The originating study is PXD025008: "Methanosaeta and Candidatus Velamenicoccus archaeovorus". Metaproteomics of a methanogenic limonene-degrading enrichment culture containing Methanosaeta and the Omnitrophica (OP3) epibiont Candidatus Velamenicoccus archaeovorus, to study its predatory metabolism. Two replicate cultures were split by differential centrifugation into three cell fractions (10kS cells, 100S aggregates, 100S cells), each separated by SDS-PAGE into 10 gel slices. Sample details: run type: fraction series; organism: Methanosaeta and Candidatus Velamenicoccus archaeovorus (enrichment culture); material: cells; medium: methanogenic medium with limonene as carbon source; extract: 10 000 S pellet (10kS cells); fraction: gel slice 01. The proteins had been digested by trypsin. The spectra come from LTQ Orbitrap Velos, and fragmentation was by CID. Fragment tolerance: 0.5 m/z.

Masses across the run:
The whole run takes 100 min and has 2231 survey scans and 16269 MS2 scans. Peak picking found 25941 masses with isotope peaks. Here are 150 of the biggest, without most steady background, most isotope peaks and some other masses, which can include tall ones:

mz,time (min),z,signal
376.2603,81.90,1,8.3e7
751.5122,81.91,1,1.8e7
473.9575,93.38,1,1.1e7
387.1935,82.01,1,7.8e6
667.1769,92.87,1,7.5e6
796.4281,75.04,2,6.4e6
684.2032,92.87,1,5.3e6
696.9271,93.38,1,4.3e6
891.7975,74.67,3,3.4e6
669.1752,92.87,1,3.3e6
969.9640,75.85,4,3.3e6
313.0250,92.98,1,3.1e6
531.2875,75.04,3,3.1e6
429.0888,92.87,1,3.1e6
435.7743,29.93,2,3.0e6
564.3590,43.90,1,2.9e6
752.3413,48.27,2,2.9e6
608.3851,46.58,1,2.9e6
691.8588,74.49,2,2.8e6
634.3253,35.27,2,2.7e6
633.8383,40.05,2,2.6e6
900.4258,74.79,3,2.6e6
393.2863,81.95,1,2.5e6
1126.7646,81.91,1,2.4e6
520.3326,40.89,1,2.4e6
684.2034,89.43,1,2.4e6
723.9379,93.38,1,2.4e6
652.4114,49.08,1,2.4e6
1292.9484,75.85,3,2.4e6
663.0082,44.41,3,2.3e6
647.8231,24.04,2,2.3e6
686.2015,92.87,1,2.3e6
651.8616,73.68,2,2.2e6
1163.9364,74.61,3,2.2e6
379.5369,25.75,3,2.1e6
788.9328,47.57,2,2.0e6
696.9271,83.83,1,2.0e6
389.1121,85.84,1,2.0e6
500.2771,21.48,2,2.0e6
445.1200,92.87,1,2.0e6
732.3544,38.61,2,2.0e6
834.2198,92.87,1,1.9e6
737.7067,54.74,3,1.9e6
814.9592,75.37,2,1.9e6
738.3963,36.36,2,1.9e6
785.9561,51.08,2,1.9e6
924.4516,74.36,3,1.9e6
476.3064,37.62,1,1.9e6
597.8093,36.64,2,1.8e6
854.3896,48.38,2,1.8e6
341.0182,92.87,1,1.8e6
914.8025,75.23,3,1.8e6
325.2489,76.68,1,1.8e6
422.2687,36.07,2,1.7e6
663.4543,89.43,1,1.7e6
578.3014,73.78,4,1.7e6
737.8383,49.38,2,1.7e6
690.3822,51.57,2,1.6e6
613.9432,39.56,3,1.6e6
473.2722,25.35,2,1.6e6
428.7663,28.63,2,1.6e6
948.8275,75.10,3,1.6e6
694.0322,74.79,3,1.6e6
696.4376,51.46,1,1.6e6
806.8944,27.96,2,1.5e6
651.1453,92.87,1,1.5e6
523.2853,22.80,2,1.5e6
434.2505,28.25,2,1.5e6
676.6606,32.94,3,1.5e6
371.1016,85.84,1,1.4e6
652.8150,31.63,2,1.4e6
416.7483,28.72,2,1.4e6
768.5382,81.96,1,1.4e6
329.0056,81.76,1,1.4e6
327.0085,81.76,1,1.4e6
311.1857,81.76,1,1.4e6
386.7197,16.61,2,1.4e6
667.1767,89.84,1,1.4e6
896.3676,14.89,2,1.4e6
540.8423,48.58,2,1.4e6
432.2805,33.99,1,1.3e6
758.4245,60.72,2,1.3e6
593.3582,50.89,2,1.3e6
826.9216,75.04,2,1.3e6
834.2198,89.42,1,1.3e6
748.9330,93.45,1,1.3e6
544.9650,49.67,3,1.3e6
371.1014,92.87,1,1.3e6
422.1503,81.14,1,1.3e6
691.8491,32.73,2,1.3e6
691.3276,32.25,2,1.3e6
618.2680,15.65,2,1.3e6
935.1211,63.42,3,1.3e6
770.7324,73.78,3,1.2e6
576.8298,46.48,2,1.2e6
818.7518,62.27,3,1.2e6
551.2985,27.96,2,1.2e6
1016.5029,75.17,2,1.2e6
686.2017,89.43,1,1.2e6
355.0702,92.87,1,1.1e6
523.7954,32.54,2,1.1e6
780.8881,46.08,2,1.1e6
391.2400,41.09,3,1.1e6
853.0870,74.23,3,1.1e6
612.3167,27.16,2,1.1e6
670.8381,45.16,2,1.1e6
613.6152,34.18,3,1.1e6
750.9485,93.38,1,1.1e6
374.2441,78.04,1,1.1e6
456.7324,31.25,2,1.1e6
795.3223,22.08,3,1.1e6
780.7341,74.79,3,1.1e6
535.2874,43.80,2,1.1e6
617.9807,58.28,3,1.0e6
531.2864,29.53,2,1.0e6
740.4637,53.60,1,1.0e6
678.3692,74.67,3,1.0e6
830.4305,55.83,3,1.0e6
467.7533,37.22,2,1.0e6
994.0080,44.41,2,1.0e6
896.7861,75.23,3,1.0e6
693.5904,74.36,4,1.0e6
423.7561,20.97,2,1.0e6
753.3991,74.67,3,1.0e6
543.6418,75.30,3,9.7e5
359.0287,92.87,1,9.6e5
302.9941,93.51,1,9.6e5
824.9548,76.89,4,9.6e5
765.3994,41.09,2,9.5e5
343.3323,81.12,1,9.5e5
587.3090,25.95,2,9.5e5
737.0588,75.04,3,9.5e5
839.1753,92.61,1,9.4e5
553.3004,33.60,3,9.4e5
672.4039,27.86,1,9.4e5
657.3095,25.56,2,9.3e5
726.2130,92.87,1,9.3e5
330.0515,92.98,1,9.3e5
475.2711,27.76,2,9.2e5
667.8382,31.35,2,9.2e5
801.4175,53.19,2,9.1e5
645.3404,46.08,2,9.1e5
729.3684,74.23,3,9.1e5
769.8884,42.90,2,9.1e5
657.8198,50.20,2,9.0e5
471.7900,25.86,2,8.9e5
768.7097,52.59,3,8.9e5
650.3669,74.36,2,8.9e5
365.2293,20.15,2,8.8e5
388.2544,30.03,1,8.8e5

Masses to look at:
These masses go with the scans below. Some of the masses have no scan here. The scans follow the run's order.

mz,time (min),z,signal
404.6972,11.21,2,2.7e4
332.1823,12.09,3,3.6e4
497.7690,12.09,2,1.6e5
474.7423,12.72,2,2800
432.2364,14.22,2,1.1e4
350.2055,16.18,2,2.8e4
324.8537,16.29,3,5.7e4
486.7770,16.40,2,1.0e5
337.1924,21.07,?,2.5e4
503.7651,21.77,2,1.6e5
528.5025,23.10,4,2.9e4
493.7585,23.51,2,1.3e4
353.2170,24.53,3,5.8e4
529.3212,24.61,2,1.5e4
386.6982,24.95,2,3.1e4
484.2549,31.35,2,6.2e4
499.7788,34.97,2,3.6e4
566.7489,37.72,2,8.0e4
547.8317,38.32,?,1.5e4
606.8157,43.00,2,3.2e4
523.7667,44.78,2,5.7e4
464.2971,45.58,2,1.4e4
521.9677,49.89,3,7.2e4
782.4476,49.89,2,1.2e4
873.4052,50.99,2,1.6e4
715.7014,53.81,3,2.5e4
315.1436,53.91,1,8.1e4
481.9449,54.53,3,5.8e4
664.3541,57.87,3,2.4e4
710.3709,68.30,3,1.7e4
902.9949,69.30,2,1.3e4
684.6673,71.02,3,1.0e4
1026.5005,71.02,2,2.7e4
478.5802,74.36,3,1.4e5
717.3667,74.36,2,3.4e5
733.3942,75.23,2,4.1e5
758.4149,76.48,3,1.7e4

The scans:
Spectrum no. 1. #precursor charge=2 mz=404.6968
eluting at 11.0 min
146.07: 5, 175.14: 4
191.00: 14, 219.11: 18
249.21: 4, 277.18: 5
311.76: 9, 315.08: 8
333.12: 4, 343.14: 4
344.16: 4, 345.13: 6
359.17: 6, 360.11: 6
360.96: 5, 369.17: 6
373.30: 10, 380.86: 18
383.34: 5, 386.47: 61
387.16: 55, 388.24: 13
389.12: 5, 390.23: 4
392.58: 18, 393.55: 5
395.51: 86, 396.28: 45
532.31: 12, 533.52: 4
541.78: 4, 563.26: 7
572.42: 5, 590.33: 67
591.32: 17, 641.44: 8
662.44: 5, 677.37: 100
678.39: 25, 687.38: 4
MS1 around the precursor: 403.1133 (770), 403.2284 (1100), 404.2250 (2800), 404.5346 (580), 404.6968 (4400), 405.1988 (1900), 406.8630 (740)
Proposed sequence: MSSDLQK
Reliability: 0.90
Fragment ions:
- 388.24: y3 +LQK
- 590.33: y5 +SD
- 677.37: y6 +S
- 219.11: b2 +MS
- 662.44: b6
- 572.42: y5-H2O
- 191.00: a2
- 395.51: prec-H2O^2
- 389.12: y3 isotope
- 591.32: y5 isotope
- 678.39: y6 isotope

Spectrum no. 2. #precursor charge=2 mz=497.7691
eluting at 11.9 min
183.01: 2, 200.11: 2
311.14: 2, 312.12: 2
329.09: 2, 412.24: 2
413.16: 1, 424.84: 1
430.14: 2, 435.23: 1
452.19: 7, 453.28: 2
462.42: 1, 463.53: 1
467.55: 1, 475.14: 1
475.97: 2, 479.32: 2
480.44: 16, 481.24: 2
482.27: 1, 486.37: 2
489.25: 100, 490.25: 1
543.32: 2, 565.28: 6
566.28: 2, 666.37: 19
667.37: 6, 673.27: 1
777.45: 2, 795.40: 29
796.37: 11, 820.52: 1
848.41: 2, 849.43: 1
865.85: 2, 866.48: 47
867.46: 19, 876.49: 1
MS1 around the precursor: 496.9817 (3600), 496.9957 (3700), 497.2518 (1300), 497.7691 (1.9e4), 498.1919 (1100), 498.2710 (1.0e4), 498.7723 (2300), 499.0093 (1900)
Proposed sequence: KAETINYR
Reliability: 0.99
Fragment ions:
- 452.19: y3 +NYR
- 565.28: y4 +I
- 666.37: y5 +T
- 795.40: y6 +E
- 866.48: y7 +A
- 200.11: b2 +KA
- 329.09: b3 +E
- 543.32: b5 +TI
- 777.45: y6-H2O
- 311.14: b3-H2O
- 312.12: b3-NH3
- 453.28: y3 isotope
- 566.28: y4 isotope
- 667.37: y5 isotope
- 796.37: y6 isotope
- 867.46: y7 isotope

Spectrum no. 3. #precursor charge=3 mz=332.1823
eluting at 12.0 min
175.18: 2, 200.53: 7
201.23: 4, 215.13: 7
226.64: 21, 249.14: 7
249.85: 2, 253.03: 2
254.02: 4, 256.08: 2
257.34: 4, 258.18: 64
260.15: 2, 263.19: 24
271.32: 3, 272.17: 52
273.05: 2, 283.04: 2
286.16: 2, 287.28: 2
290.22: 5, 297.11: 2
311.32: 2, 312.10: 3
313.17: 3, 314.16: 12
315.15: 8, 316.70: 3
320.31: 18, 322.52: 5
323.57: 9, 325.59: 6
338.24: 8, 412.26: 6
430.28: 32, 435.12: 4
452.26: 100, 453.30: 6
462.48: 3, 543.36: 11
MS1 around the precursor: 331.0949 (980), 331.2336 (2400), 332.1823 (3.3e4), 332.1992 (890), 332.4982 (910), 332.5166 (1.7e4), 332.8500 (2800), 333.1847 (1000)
Proposed sequence: KAETINYR
Reliability: 0.98
Fragment ions:
- 175.18: y1 +R
- 338.24: y2 +Y
- 452.26: y3 +N
- 226.64: y3^2
- 430.28: b4
- 543.36: b5 +I
- 272.17: b5^2
- 412.26: b4-H2O
- 263.19: b5-H2O^2
- 320.31: b6-H2O^2 or y2-H2O
- 453.30: y3 isotope

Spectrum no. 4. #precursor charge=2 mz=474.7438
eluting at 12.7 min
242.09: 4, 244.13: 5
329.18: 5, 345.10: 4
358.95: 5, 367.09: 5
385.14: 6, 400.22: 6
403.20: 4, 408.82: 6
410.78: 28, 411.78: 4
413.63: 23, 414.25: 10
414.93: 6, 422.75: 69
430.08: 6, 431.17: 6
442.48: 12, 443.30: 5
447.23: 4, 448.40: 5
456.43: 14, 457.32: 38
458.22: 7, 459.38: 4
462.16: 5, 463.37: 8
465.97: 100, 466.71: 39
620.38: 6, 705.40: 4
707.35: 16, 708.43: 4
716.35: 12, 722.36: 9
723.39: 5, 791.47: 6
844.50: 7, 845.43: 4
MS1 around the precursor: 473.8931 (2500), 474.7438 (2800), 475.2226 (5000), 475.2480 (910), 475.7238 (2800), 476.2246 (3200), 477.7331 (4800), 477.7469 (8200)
Proposed sequence: GALSQM(ox)TPK
Reliability: 0.99
Fragment ions:
- 244.13: y2 +PK
- 620.38: y5 +QM(ox)T
- 707.35: y6 +S
- 410.78: y7^2 +L
- 242.09: b3 +GAL
- 329.18: b4 +S
- 457.32: b5 +Q
- 705.40: b7 +M(ox)T
- 465.97: prec-H2O^2
- 466.71: prec-NH3^2
- 458.22: b5 isotope
- 708.43: y6 isotope

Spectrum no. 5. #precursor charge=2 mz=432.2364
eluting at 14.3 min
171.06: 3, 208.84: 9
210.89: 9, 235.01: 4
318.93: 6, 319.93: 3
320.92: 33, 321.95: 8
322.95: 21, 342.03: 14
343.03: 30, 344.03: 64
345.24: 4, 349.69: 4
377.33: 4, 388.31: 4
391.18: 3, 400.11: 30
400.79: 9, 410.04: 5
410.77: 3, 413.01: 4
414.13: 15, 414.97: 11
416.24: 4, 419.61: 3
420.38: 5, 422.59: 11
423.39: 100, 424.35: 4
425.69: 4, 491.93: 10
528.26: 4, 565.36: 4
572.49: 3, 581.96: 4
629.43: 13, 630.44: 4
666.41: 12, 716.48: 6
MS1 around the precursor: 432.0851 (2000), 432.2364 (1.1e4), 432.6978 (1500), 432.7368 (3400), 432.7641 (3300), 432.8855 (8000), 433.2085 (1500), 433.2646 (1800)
Proposed sequence: M(ox)SGGGIVVK
Reliability: 0.60
Could also be: another sequence or form (0.40)
Fragment ions:
- 572.49: y6
- 629.43: y7 +G
- 716.48: y8 +S
- 235.01: b2 +M(ox)S
- 423.39: prec-H2O^2
- 630.44: y7 isotope

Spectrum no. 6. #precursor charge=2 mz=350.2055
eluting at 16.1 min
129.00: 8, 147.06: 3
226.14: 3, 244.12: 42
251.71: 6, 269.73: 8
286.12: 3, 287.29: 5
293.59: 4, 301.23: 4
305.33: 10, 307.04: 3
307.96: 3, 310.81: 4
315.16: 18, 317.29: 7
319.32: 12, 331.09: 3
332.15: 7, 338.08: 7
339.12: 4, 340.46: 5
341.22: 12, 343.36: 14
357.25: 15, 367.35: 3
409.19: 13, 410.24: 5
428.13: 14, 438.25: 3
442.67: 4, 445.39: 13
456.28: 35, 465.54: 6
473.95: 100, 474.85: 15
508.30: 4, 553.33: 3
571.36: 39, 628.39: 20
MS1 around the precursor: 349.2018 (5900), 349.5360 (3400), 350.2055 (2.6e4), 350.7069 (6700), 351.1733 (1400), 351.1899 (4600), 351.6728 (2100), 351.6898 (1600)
Proposed sequence: AGDVIPK
Reliability: 0.99
Fragment ions:
- 147.06: y1 +K
- 357.25: y3 +IP
- 571.36: y5 +DV
- 628.39: y6 +G
- 129.00: b2 +AG
- 438.25: b5-H2O
- 244.12: b3 or y2
- 315.16: a4 or y6^2
- 456.28: y4 or b5
- 341.22: prec-H2O^2

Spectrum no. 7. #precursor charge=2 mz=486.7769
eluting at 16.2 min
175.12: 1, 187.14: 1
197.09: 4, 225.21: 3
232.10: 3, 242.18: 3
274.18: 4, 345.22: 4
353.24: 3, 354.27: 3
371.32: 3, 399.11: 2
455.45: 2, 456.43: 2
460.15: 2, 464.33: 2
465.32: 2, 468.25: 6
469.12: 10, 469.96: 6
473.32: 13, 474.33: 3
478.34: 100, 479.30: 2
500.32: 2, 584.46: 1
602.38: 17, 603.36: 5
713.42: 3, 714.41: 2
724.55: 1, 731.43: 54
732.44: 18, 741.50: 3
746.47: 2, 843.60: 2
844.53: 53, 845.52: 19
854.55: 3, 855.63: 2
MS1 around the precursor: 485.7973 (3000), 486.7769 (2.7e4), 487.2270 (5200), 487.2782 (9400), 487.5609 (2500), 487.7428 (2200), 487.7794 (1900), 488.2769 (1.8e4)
Proposed sequence: KLEEQLGR
Reliability: 0.99
Fragment ions:
- 175.12: y1 +R
- 232.10: y2 +G
- 345.22: y3 +L
- 473.32: y4 +Q
- 602.38: y5 +E
- 731.43: y6 +E
- 844.53: y7 +L
- 242.18: b2 +KL
- 371.32: b3 +E
- 500.32: b4 +E
- 741.50: b6 +QL
- 225.21: b2-NH3
- 353.24: b3-H2O
- 474.33: y4 isotope
- 603.36: y5 isotope
- 732.44: y6 isotope
- 845.52: y7 isotope

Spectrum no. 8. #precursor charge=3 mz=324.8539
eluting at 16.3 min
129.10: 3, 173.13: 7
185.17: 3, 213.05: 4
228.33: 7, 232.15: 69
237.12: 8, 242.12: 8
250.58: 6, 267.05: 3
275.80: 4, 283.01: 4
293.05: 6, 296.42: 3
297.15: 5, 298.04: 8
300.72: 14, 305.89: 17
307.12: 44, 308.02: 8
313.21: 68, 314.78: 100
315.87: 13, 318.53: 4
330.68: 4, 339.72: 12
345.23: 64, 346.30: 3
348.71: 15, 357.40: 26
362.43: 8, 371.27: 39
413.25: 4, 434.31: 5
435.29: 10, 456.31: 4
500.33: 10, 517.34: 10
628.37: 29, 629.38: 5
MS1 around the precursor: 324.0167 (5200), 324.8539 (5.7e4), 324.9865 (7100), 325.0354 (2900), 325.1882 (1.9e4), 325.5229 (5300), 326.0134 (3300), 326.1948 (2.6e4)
The same neutral mass as scan 7, in a different charge state and at about the same time. Shared peaks include scan 7's b4, y2 and y3.
Proposed sequence: KLEEQLGR
Reliability: 0.99
Fragment ions:
- 232.15: y2 +GR
- 345.23: y3 +L
- 173.13: y3^2
- 237.12: y4^2 +Q
- 500.33: b4
- 250.58: b4^2
- 628.37: b5 +Q
- 314.78: b5^2
- 456.31: y4-NH3
- 357.40: y6-H2O^2
- 305.89: b5-H2O^2
- 362.43: b6-H2O^2
- 371.27: b3 or b6^2
- 629.38: b5 isotope

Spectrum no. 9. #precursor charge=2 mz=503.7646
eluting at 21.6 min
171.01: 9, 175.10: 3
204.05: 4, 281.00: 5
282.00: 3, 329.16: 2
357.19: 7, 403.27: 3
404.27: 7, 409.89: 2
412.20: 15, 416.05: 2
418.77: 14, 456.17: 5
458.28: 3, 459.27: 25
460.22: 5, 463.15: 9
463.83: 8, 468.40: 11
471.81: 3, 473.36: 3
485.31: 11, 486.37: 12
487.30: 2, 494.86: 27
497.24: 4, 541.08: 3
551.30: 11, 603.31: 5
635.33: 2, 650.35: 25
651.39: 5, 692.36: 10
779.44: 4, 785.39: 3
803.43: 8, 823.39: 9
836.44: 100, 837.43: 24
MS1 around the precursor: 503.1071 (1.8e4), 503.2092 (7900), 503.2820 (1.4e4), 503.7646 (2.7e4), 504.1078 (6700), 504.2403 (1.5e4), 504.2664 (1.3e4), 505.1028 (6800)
Proposed sequence: AVGEVM(ox)SIGK
Reliability: 0.99
Fragment ions:
- 204.05: y2 +GK
- 404.27: y4 +SI
- 551.30: y5 +M(ox)
- 650.35: y6 +V
- 779.44: y7 +E
- 836.44: y8 +G
- 418.77: y8^2
- 468.40: y9^2 +V
- 171.01: b2 +AV
- 357.19: b4 +GE
- 456.17: b5 +V
- 603.31: b6 +M(ox)
- 803.43: b8 +SI
- 459.27: y9-H2O^2
- 785.39: b8-H2O
- 329.16: a4
- 494.86: prec-H2O^2
- 651.39: y6 isotope
- 837.43: y8 isotope

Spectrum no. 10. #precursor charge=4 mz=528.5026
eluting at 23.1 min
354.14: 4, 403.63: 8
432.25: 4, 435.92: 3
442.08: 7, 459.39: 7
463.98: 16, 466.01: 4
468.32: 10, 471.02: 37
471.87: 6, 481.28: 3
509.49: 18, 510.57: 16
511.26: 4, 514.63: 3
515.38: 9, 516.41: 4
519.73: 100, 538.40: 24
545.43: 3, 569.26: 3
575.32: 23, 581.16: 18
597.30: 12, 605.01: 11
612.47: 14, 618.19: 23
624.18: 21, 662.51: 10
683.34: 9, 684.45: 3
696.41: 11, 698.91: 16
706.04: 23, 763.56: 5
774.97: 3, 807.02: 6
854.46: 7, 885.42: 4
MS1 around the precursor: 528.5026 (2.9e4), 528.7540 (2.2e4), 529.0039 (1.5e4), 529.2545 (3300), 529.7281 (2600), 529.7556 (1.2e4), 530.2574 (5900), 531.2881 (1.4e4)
Proposed sequence: QIEQSDSDYDKEKLQER
Reliability: 0.99
Fragment ions:
- 432.25: y3 +QER
- 545.43: y4 +L
- 466.01: y7^2 +KEK
- 605.01: y9^2 +YD
- 403.63: y9^3
- 662.51: y10^2 +D
- 706.04: y11^2 +S
- 471.02: y11^3
- 763.56: y12^2 +D
- 509.49: y12^3
- 807.02: y13^2 +S
- 538.40: y13^3
- 581.16: y14^3 +Q
- 624.18: y15^3 +E
- 354.14: b3-NH3
- 481.28: b4-H2O
- 569.26: b5-NH3
- 683.34: b6-H2O
- 885.42: b8-H2O
- 684.45: b6-H2O isotope

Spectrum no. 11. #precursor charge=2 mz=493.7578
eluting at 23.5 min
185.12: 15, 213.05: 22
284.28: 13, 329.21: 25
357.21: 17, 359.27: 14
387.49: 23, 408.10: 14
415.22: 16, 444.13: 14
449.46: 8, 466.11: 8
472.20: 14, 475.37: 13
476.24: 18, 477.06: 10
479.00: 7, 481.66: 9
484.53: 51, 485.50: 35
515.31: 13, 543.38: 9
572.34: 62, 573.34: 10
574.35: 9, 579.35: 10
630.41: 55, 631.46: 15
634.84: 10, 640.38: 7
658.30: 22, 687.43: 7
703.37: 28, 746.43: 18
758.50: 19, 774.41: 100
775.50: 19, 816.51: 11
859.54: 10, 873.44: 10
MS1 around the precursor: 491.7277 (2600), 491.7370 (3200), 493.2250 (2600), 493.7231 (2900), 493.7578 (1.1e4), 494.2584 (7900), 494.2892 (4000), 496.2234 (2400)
Proposed sequence: IVAMGADPGR
Reliability: 0.99
Fragment ions:
- 329.21: y3 +PGR
- 444.13: y4 +D
- 515.31: y5 +A
- 572.34: y6 +G
- 703.37: y7 +M
- 774.41: y8 +A
- 873.44: y9 +V
- 213.05: b2 +IV
- 284.28: b3 +A
- 415.22: b4 +M
- 472.20: b5 +G
- 543.38: b6 +A
- 658.30: b7 +D
- 640.38: b7-H2O
- 185.12: a2
- 484.53: prec-H2O^2
- 573.34: y6 isotope
- 775.50: y8 isotope

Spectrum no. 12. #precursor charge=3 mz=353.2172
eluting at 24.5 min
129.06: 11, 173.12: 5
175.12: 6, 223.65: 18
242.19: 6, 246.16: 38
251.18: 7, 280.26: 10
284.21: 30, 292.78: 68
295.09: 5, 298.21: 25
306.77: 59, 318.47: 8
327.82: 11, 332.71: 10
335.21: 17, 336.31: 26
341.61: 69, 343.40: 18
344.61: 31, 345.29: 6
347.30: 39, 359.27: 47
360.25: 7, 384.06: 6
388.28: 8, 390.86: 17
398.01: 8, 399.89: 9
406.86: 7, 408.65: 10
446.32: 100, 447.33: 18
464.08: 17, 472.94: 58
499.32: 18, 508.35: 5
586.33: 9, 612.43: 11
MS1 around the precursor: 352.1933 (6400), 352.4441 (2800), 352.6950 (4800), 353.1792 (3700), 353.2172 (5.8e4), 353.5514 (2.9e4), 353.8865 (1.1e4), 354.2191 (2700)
Proposed sequence: LKEQLSLAR
Reliability: 0.99
Fragment ions:
- 175.12: y1 +R
- 246.16: y2 +A
- 359.27: y3 +L
- 446.32: y4 +S
- 223.65: y4^2
- 280.26: y5^2 +L
- 344.61: y6^2 +Q
- 408.65: y7^2 +E
- 472.94: y8^2 +K
- 242.19: b2 +LK
- 499.32: b4 +EQ
- 612.43: b5 +L
- 306.77: b5^2
- 406.86: b7^2 +SL
- 335.21: y6-H2O^2
- 399.89: y7-H2O^2
- 347.30: prec-H2O^3
- 360.25: y3 isotope
- 447.33: y4 isotope

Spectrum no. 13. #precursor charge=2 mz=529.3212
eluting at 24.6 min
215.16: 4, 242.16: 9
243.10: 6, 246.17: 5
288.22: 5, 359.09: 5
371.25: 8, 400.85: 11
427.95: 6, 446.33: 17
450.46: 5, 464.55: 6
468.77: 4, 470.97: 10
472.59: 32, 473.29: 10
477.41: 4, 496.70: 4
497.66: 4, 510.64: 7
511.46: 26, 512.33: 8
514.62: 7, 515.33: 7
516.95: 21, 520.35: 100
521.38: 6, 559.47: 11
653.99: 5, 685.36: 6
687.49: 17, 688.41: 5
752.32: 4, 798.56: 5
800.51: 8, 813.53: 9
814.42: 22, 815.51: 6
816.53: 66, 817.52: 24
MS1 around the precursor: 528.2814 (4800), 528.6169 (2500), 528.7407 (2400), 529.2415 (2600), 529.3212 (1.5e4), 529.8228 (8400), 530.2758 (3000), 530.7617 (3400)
The same neutral mass as scan 12, in a different charge state and at about the same time. Shared peaks include scan 12's b2, y2, y4 and y8^2.
Proposed sequence: LKEQLSLAR
Reliability: 0.99
Fragment ions:
- 246.17: y2 +AR
- 446.33: y4 +SL
- 559.47: y5 +L
- 687.49: y6 +Q
- 816.53: y7 +E
- 472.59: y8^2 +K
- 242.16: b2 +LK
- 371.25: b3 +E
- 798.56: y7-H2O
- 520.35: prec-H2O^2
- 688.41: y6 isotope
- 817.52: y7 isotope

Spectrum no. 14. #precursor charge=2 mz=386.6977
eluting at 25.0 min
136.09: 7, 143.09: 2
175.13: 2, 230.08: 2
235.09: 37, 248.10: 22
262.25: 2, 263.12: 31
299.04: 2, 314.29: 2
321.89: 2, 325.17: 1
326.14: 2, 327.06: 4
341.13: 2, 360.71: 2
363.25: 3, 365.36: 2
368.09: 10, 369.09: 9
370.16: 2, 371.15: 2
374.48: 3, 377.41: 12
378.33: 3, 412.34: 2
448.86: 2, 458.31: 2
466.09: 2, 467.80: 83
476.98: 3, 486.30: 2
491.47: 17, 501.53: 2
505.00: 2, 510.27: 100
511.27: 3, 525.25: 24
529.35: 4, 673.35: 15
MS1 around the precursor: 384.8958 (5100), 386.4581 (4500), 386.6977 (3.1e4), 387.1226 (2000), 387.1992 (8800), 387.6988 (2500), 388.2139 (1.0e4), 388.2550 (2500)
Proposed sequence: none found

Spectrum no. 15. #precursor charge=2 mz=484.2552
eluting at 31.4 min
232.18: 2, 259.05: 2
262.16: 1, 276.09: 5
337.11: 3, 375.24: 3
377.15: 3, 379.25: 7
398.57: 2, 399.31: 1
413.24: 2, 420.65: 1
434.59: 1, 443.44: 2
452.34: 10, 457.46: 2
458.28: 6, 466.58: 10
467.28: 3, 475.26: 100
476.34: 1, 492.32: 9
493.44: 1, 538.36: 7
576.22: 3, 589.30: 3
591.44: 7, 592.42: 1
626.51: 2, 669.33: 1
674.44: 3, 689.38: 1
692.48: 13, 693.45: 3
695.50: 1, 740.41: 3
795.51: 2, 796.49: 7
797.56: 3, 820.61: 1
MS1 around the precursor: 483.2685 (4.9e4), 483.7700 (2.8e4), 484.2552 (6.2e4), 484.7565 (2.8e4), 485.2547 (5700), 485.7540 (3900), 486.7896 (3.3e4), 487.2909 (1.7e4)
Proposed sequence: QVAMYLSR
Reliability: 0.95
Fragment ions:
- 375.24: y3 +LSR
- 538.36: y4 +Y
- 740.41: y6 +AM
- 413.24: b4-NH3
- 576.22: b5-NH3
- 475.26: prec-H2O^2

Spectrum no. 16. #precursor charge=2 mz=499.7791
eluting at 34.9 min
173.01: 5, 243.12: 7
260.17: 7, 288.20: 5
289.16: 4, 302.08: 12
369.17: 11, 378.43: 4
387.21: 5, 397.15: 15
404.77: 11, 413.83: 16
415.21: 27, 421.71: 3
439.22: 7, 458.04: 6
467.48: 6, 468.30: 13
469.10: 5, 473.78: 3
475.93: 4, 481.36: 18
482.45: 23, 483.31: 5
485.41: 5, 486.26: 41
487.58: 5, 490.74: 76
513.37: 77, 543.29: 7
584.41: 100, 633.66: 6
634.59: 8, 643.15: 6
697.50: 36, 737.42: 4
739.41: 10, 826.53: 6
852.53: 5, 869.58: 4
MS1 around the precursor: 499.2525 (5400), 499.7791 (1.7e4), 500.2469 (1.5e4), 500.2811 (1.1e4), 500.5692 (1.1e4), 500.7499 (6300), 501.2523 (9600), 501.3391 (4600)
Proposed sequence: GDELAPGVLK
Reliability: 0.99
Fragment ions:
- 260.17: y2 +LK
- 513.37: y5 +PGV
- 584.41: y6 +A
- 697.50: y7 +L
- 826.53: y8 +E
- 413.83: y8^2
- 173.01: b2 +GD
- 302.08: b3 +E
- 415.21: b4 +L
- 486.26: b5 +A
- 739.41: b8 +PGV
- 852.53: b9 +L
- 243.12: y2-NH3
- 404.77: y8-H2O^2
- 397.15: b4-H2O
- 468.30: b5-H2O
- 387.21: a4
- 490.74: prec-H2O^2

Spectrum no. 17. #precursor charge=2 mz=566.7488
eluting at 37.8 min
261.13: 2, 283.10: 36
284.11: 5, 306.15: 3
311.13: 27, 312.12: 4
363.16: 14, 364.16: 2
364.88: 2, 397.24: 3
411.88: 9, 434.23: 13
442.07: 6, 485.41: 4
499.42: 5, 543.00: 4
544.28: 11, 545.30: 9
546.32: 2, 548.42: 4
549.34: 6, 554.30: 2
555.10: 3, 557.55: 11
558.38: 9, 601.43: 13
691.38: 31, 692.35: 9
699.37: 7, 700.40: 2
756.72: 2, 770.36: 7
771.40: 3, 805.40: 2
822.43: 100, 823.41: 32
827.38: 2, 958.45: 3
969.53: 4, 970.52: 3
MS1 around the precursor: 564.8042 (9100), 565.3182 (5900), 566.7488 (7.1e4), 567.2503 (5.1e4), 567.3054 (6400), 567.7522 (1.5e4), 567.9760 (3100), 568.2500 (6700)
Proposed sequence: YFMEQAGMR
Reliability: 0.99
Fragment ions:
- 306.15: y2 +MR
- 363.16: y3 +G
- 434.23: y4 +A
- 691.38: y6 +EQ
- 822.43: y7 +M
- 411.88: y7^2
- 969.53: y8 +F
- 485.41: y8^2
- 311.13: b2 +YF
- 442.07: b3 +M
- 699.37: b5 +EQ
- 770.36: b6 +A
- 827.38: b7 +G
- 958.45: b8 +M
- 544.28: y5-H2O
- 805.40: y7-NH3
- 283.10: a2
- 557.55: prec-H2O^2
- 364.16: y3 isotope
- 692.35: y6 isotope
- 700.40: b5 isotope
- 771.40: b6 isotope
- 823.41: y7 isotope

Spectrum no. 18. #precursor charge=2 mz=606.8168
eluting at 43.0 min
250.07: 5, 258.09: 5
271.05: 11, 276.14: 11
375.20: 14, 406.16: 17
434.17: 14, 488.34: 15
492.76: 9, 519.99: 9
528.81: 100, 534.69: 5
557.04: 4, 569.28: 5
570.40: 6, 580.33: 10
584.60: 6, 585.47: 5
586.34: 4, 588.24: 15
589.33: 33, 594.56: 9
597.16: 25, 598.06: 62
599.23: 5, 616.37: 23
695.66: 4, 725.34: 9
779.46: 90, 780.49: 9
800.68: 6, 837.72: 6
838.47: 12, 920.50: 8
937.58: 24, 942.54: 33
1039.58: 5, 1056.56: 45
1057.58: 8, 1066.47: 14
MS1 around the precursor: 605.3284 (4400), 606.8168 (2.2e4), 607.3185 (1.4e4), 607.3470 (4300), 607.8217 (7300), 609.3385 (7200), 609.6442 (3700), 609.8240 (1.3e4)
Proposed sequence: GVNYYQLVEK
Reliability: 0.99
Fragment ions:
- 276.14: y2 +EK
- 375.20: y3 +V
- 488.34: y4 +L
- 616.37: y5 +Q
- 779.46: y6 +Y
- 942.54: y7 +Y
- 1056.56: y8 +N
- 528.81: y8^2
- 271.05: b3 +GVN
- 434.17: b4 +Y
- 597.16: b5 +Y
- 725.34: b6 +Q
- 838.47: b7 +L
- 937.58: b8 +V
- 1066.47: b9 +E
- 258.09: y2-H2O
- 1039.58: y8-NH3
- 519.99: y8-H2O^2
- 580.33: b5-NH3
- 920.50: b8-NH3
- 406.16: a4
- 598.06: prec-H2O^2
- 780.49: y6 isotope
- 1057.58: y8 isotope

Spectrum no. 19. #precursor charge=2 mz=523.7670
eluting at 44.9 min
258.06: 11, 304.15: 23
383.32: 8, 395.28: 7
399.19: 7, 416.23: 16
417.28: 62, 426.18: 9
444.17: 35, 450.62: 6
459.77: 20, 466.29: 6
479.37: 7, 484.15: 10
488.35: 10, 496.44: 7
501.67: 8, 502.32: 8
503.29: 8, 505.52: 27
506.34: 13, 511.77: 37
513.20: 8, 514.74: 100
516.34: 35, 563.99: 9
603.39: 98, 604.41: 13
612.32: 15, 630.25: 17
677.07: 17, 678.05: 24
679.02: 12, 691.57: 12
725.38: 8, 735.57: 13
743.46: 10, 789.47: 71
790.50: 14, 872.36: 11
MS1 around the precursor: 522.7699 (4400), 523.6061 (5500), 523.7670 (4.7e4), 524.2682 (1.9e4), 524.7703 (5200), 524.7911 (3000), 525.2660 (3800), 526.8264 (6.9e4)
Proposed sequence: AGEWSVLER
Reliability: 0.99
Fragment ions:
- 304.15: y2 +ER
- 417.28: y3 +L
- 516.34: y4 +V
- 603.39: y5 +S
- 789.47: y6 +W
- 395.28: y6^2
- 459.77: y7^2 +E
- 488.35: y8^2 +G
- 258.06: b3 +AGE
- 444.17: b4 +W
- 630.25: b6 +SV
- 743.46: b7 +L
- 872.36: b8 +E
- 399.19: y3-H2O
- 479.37: y8-H2O^2
- 426.18: b4-H2O
- 513.20: b5-H2O
- 612.32: b6-H2O
- 725.38: b7-H2O
- 416.23: a4
- 514.74: prec-H2O^2
- 604.41: y5 isotope
- 790.50: y6 isotope

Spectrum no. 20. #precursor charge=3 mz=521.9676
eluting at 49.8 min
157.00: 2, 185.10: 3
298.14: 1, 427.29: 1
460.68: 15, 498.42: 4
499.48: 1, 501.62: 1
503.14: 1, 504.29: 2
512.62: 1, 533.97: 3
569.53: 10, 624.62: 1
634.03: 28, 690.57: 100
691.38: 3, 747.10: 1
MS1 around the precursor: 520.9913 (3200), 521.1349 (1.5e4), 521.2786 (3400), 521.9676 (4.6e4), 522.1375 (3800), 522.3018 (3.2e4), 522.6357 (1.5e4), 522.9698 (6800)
Proposed sequence: ALLEAAAYVYPVRK
Reliability: 0.99
Fragment ions:
- 533.97: y9^2
- 634.03: y11^2 +EA
- 690.57: y12^2 +L
- 460.68: y12^3
- 185.10: b2 +AL
- 569.53: y10^2 or b6

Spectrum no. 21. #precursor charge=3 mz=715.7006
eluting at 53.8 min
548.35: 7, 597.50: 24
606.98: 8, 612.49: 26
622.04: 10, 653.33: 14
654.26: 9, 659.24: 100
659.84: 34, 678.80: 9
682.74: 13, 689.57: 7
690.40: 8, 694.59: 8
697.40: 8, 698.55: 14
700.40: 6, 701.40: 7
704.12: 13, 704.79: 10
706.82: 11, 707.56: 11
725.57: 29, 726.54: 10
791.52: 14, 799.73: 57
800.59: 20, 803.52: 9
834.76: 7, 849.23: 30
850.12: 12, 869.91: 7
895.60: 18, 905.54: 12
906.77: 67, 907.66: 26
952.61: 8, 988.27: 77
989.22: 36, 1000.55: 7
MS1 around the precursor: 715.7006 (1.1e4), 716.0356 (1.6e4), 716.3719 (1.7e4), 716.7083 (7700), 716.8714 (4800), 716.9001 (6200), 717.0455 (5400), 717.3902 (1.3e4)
Proposed sequence: GLYDVM(ox)SGIGAHEVIIETPK
Reliability: 0.99
Fragment ions:
- 700.40: y6
- 597.50: y11^2
- 682.74: y13^2 +GI
- 849.23: y16^2 +VM(ox)S
- 906.77: y17^2 +D
- 988.27: y18^2 +Y
- 659.24: y18^3
- 548.35: b5
- 952.61: b9
- 799.73: y15^2 or y7

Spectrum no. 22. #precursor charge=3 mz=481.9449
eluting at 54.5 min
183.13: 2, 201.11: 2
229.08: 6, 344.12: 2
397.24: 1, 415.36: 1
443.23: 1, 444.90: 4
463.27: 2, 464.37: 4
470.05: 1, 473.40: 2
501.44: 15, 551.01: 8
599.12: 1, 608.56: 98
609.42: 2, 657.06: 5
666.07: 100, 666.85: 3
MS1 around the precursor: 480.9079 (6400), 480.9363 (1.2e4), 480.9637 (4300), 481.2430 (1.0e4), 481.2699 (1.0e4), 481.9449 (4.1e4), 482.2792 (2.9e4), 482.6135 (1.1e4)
Proposed sequence: IDDVIVFRPLEK
Reliability: 0.90
Fragment ions:
- 444.90: y7^2
- 501.44: y8^2 +I
- 551.01: y9^2 +V
- 608.56: y10^2 +D
- 666.07: y11^2 +D
- 229.08: b2 +ID
- 657.06: y11-H2O^2

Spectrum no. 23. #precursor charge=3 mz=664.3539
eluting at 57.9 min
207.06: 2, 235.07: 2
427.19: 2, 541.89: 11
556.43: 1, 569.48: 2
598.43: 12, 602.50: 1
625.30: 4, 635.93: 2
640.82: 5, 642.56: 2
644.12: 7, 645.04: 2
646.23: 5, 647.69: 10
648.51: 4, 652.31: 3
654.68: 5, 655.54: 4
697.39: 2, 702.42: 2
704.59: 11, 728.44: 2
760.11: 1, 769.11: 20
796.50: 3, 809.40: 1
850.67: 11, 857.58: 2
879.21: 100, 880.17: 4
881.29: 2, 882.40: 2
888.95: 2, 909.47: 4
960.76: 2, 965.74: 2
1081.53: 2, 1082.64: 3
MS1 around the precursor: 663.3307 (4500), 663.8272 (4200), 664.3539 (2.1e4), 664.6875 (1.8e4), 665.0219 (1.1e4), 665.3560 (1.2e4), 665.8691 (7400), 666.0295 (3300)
Proposed sequence: AYGYELVLPEKPDEIVR
Reliability: 0.99
Fragment ions:
- 1082.64: y9
- 541.89: y9^2
- 598.43: y10^2 +L
- 647.69: y11^2 +V
- 704.59: y12^2 +L
- 769.11: y13^2 +E
- 879.21: y15^2 +GY
- 960.76: y16^2 +Y
- 640.82: y16^3
- 796.50: b7
- 909.47: b8 +L
- 850.67: y14^2 or b15-H2O^2

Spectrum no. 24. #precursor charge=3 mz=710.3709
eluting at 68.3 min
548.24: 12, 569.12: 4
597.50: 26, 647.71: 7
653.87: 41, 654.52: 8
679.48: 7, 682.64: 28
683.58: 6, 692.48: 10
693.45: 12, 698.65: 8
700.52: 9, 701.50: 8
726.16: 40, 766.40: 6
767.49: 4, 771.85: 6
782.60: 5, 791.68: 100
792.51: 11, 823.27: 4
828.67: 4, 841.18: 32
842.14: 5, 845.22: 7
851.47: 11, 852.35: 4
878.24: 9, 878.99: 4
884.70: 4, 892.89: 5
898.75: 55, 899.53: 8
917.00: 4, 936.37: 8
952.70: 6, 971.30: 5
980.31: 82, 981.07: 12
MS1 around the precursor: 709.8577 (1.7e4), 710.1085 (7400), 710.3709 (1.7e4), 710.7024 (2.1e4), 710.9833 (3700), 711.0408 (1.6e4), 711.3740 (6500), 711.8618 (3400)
Against scan 21, the neutral mass is about 15.99 Da lighter. The peaks in common include scan 21's b5, y6, y11^2 and y13^2. Shifted by that mass, divided by the ion's charge: that scan's b9 to 936.37, y16^2 to 841.18, y17^2 to 898.75, y18^2 to 980.31.
Proposed sequence: GLYDVMSGIGAHEVIIETPK
Reliability: 0.99
Fragment ions:
- 700.52: y6
- 597.50: y11^2
- 682.64: y13^2 +GI
- 726.16: y14^2 +S
- 791.68: y15^2 +M
- 841.18: y16^2 +V
- 898.75: y17^2 +D
- 980.31: y18^2 +Y
- 548.24: b5
- 679.48: b6 +M
- 766.40: b7 +S
- 823.27: b8 +G
- 936.37: b9 +I
- 828.67: b16^2
- 653.87: y12^2 or y18^3

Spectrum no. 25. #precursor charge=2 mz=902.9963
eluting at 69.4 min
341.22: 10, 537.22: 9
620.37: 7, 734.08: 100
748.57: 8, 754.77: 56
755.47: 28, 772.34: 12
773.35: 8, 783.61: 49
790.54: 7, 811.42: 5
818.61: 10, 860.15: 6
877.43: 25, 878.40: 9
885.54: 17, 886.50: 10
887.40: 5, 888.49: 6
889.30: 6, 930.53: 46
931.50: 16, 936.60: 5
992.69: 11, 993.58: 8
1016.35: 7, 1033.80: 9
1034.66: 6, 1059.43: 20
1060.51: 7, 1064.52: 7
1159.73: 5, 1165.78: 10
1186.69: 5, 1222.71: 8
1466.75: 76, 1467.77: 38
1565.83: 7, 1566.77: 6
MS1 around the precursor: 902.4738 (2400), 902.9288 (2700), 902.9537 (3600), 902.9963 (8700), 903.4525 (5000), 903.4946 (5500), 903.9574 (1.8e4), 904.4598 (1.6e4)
Proposed sequence: ALIPFVTAGYPGLGATEK
Reliability: 0.60
Could also be: another sequence or form (0.40)
Fragment ions:
- 772.34: y8
- 992.69: y10 +GY
- 754.77: y15^2
- 811.42: y16^2 +I
- 1033.80: b10
- 755.47: y8-NH3
- 1159.73: a12
- 773.35: y8 isotope
- 993.58: y10 isotope
- 1034.66: b10 isotope

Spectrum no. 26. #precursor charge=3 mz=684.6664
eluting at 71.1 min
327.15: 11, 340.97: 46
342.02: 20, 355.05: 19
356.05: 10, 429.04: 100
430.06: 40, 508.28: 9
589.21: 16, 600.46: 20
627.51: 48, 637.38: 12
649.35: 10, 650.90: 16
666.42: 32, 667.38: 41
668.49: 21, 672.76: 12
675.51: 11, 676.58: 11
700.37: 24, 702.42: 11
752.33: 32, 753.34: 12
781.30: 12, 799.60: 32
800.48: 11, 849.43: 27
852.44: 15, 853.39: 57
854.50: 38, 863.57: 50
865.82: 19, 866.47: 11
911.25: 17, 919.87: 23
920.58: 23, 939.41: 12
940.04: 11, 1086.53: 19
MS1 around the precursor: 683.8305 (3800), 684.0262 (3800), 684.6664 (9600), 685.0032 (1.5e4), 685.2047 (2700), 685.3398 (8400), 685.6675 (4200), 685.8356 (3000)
Proposed sequence: NVLPLYVGDDITDEDAFR
Reliability: 0.99
Fragment ions:
- 508.28: y4
- 637.38: y5 +E
- 752.33: y6 +D
- 853.39: y7 +T
- 627.51: y11^2
- 863.57: y15^2
- 919.87: y16^2 +L
- 327.15: b3 +NVL
- 700.37: b6 +PLY
- 799.60: b7 +V
- 1086.53: b10 +GDD
- 600.46: b11^2 +I
- 650.90: b12^2 +T
- 865.82: b16^2
- 939.41: b17^2 +F
- 753.34: y6 isotope
- 800.48: b7 isotope
- 854.50: y7 isotope

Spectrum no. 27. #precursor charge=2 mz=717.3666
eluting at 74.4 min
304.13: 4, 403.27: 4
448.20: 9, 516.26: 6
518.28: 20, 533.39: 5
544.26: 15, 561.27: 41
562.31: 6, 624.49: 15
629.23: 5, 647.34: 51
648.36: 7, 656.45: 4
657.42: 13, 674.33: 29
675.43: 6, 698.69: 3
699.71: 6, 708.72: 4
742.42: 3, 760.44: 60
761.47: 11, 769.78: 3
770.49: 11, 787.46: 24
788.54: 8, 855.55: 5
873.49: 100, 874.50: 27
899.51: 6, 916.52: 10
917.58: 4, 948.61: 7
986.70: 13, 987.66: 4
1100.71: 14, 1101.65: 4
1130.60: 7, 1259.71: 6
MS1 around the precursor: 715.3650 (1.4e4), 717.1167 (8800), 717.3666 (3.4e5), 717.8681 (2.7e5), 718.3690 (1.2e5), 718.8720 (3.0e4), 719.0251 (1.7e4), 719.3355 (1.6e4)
Proposed sequence: DAFNILIEDVER
Reliability: 0.99
Fragment ions:
- 304.13: y2 +ER
- 403.27: y3 +V
- 518.28: y4 +D
- 647.34: y5 +E
- 760.44: y6 +I
- 873.49: y7 +L
- 986.70: y8 +I
- 1100.71: y9 +N
- 624.49: y10^2 +F
- 448.20: b4
- 561.27: b5 +I
- 674.33: b6 +L
- 787.46: b7 +I
- 916.52: b8 +E
- 1130.60: b10 +DV
- 1259.71: b11 +E
- 629.23: y5-H2O
- 742.42: y6-H2O
- 855.55: y7-H2O
- 544.26: b5-NH3
- 656.45: b6-H2O
- 657.42: b6-NH3
- 770.49: b7-NH3
- 899.51: b8-NH3
- 533.39: a5
- 562.31: b5 isotope
- 648.36: y5 isotope
- 675.43: b6 isotope
- 761.47: y6 isotope
- 788.54: b7 isotope
- 874.50: y7 isotope
- 917.58: b8 isotope
- 987.66: y8 isotope
- 1101.65: y9 isotope

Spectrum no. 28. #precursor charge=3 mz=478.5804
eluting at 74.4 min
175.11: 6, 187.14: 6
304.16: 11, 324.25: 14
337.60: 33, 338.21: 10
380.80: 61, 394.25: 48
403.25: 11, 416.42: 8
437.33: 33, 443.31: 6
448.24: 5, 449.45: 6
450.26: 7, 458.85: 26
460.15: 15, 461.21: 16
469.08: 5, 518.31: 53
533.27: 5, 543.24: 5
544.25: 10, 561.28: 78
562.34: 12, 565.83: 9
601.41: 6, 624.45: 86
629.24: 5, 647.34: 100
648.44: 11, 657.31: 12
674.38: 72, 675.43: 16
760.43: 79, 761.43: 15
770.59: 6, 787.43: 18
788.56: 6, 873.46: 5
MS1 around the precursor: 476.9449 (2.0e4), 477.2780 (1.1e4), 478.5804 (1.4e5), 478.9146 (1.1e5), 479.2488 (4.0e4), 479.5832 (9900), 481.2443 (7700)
The same neutral mass as scan 27, at another charge and at about the same time. Shared peaks include scan 27's b7, y2, y3, y4, y5, y6, y7 and y10^2.
Proposed sequence: DAFNILIEDVER
Reliability: 0.99
Fragment ions:
- 175.11: y1 +R
- 304.16: y2 +E
- 403.25: y3 +V
- 518.31: y4 +D
- 647.34: y5 +E
- 324.25: y5^2
- 760.43: y6 +I
- 380.80: y6^2
- 873.46: y7 +L
- 437.33: y7^2
- 624.45: y10^2 +FNI
- 187.14: b2 +DA
- 448.24: b4 +FN
- 561.28: b5 +I
- 674.38: b6 +L
- 337.60: b6^2
- 787.43: b7 +I
- 394.25: b7^2
- 458.85: b8^2 +E
- 565.83: b10^2 +DV
- 629.24: y5-H2O
- 543.24: b5-H2O
- 544.25: b5-NH3
- 657.31: b6-NH3
- 533.27: a5
- 562.34: b5 isotope
- 648.44: y5 isotope
- 675.43: b6 isotope
- 761.43: y6 isotope
- 788.56: b7 isotope

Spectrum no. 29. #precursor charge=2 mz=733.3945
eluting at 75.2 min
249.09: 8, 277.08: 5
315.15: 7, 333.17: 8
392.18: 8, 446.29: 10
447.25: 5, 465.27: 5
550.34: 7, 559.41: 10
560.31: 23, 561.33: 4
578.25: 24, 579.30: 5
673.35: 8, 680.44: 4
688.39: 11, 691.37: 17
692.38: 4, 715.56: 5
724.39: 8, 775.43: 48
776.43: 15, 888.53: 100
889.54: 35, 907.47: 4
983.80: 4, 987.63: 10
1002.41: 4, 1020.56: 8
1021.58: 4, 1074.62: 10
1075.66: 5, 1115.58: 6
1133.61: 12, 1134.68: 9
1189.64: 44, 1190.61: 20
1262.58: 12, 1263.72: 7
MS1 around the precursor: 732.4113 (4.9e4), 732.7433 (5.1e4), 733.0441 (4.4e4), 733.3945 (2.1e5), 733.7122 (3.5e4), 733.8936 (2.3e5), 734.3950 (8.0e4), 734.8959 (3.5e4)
Proposed sequence: YIDSVISEILEGK
Reliability: 0.99
Fragment ions:
- 333.17: y3 +EGK
- 446.29: y4 +L
- 559.41: y5 +I
- 688.39: y6 +E
- 775.43: y7 +S
- 888.53: y8 +I
- 987.63: y9 +V
- 1074.62: y10 +S
- 1189.64: y11 +D
- 277.08: b2 +YI
- 392.18: b3 +D
- 578.25: b5 +SV
- 691.37: b6 +I
- 907.47: b8 +SE
- 1020.56: b9 +I
- 1133.61: b10 +L
- 1262.58: b11 +E
- 315.15: y3-H2O
- 560.31: b5-H2O
- 673.35: b6-H2O
- 1002.41: b9-H2O
- 1115.58: b10-H2O
- 249.09: a2
- 550.34: a5
- 724.39: prec-H2O^2
- 561.33: b5-H2O isotope
- 579.30: b5 isotope
- 692.38: b6 isotope
- 776.43: y7 isotope
- 889.54: y8 isotope
- 1021.58: b9 isotope
- 1075.66: y10 isotope
- 1134.68: b10 isotope
- 1190.61: y11 isotope
- 1263.72: b11 isotope

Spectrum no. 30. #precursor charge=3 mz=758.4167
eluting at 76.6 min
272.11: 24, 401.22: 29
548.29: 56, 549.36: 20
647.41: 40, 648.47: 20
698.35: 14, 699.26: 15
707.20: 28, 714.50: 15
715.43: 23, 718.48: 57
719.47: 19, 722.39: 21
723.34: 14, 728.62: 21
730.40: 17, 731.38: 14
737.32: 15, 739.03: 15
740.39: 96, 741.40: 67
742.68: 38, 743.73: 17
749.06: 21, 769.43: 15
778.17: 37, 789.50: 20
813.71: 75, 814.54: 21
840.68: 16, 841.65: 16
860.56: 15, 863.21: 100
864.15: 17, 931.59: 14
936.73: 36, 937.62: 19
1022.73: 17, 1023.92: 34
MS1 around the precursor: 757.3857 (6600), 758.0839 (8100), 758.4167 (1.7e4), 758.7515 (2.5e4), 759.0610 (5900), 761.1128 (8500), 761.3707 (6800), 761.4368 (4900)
Proposed sequence: ILQSLDVASLGMLAAAAVFEPR with an M+1 precursor
Reliability: 0.99
Fragment ions:
- 272.11: y2 +PR
- 401.22: y3 +E
- 548.29: y4 +F
- 647.41: y5 +V
- 718.48: y6 +A
- 789.50: y7 +A
- 860.56: y8 +A
- 931.59: y9 +A
- 1023.92: y20^2
- 769.43: b7
- 707.20: b14^2
- 742.68: b15^2 +A
- 778.17: b16^2 +A
- 813.71: b17^2 +A
- 863.21: b18^2 +V
- 936.73: b19^2 +F
- 648.47: y5 isotope
- 719.47: y6 isotope

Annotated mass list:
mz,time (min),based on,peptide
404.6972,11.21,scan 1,MSSDLQK
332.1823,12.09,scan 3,KAETINYR
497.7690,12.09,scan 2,KAETINYR
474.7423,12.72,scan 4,GALSQM(ox)TPK
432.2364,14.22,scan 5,M(ox)SGGGIVVK (uncertain)
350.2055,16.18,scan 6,AGDVIPK
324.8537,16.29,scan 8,KLEEQLGR
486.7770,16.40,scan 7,KLEEQLGR
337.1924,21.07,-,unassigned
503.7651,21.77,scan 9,AVGEVM(ox)SIGK
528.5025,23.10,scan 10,QIEQSDSDYDKEKLQER
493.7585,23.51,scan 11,IVAMGADPGR
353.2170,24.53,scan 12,LKEQLSLAR
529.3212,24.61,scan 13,LKEQLSLAR
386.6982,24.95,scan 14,unassigned
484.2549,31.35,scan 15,QVAMYLSR
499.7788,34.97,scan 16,GDELAPGVLK
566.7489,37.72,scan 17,YFMEQAGMR
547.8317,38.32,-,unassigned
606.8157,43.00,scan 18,GVNYYQLVEK
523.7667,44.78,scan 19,AGEWSVLER
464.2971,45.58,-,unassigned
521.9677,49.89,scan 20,ALLEAAAYVYPVRK
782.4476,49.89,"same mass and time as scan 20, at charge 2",ALLEAAAYVYPVRK
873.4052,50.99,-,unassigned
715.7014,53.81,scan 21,GLYDVM(ox)SGIGAHEVIIETPK
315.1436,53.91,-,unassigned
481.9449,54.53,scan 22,IDDVIVFRPLEK
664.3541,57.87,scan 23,AYGYELVLPEKPDEIVR
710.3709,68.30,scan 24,GLYDVMSGIGAHEVIIETPK
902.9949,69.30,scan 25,ALIPFVTAGYPGLGATEK (uncertain)
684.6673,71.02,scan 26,NVLPLYVGDDITDEDAFR
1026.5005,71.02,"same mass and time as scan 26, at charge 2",NVLPLYVGDDITDEDAFR
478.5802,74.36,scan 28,DAFNILIEDVER
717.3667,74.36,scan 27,DAFNILIEDVER
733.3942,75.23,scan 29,YIDSVISEILEGK
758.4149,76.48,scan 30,ILQSLDVASLGMLAAAAVFEPR with an M+1 precursor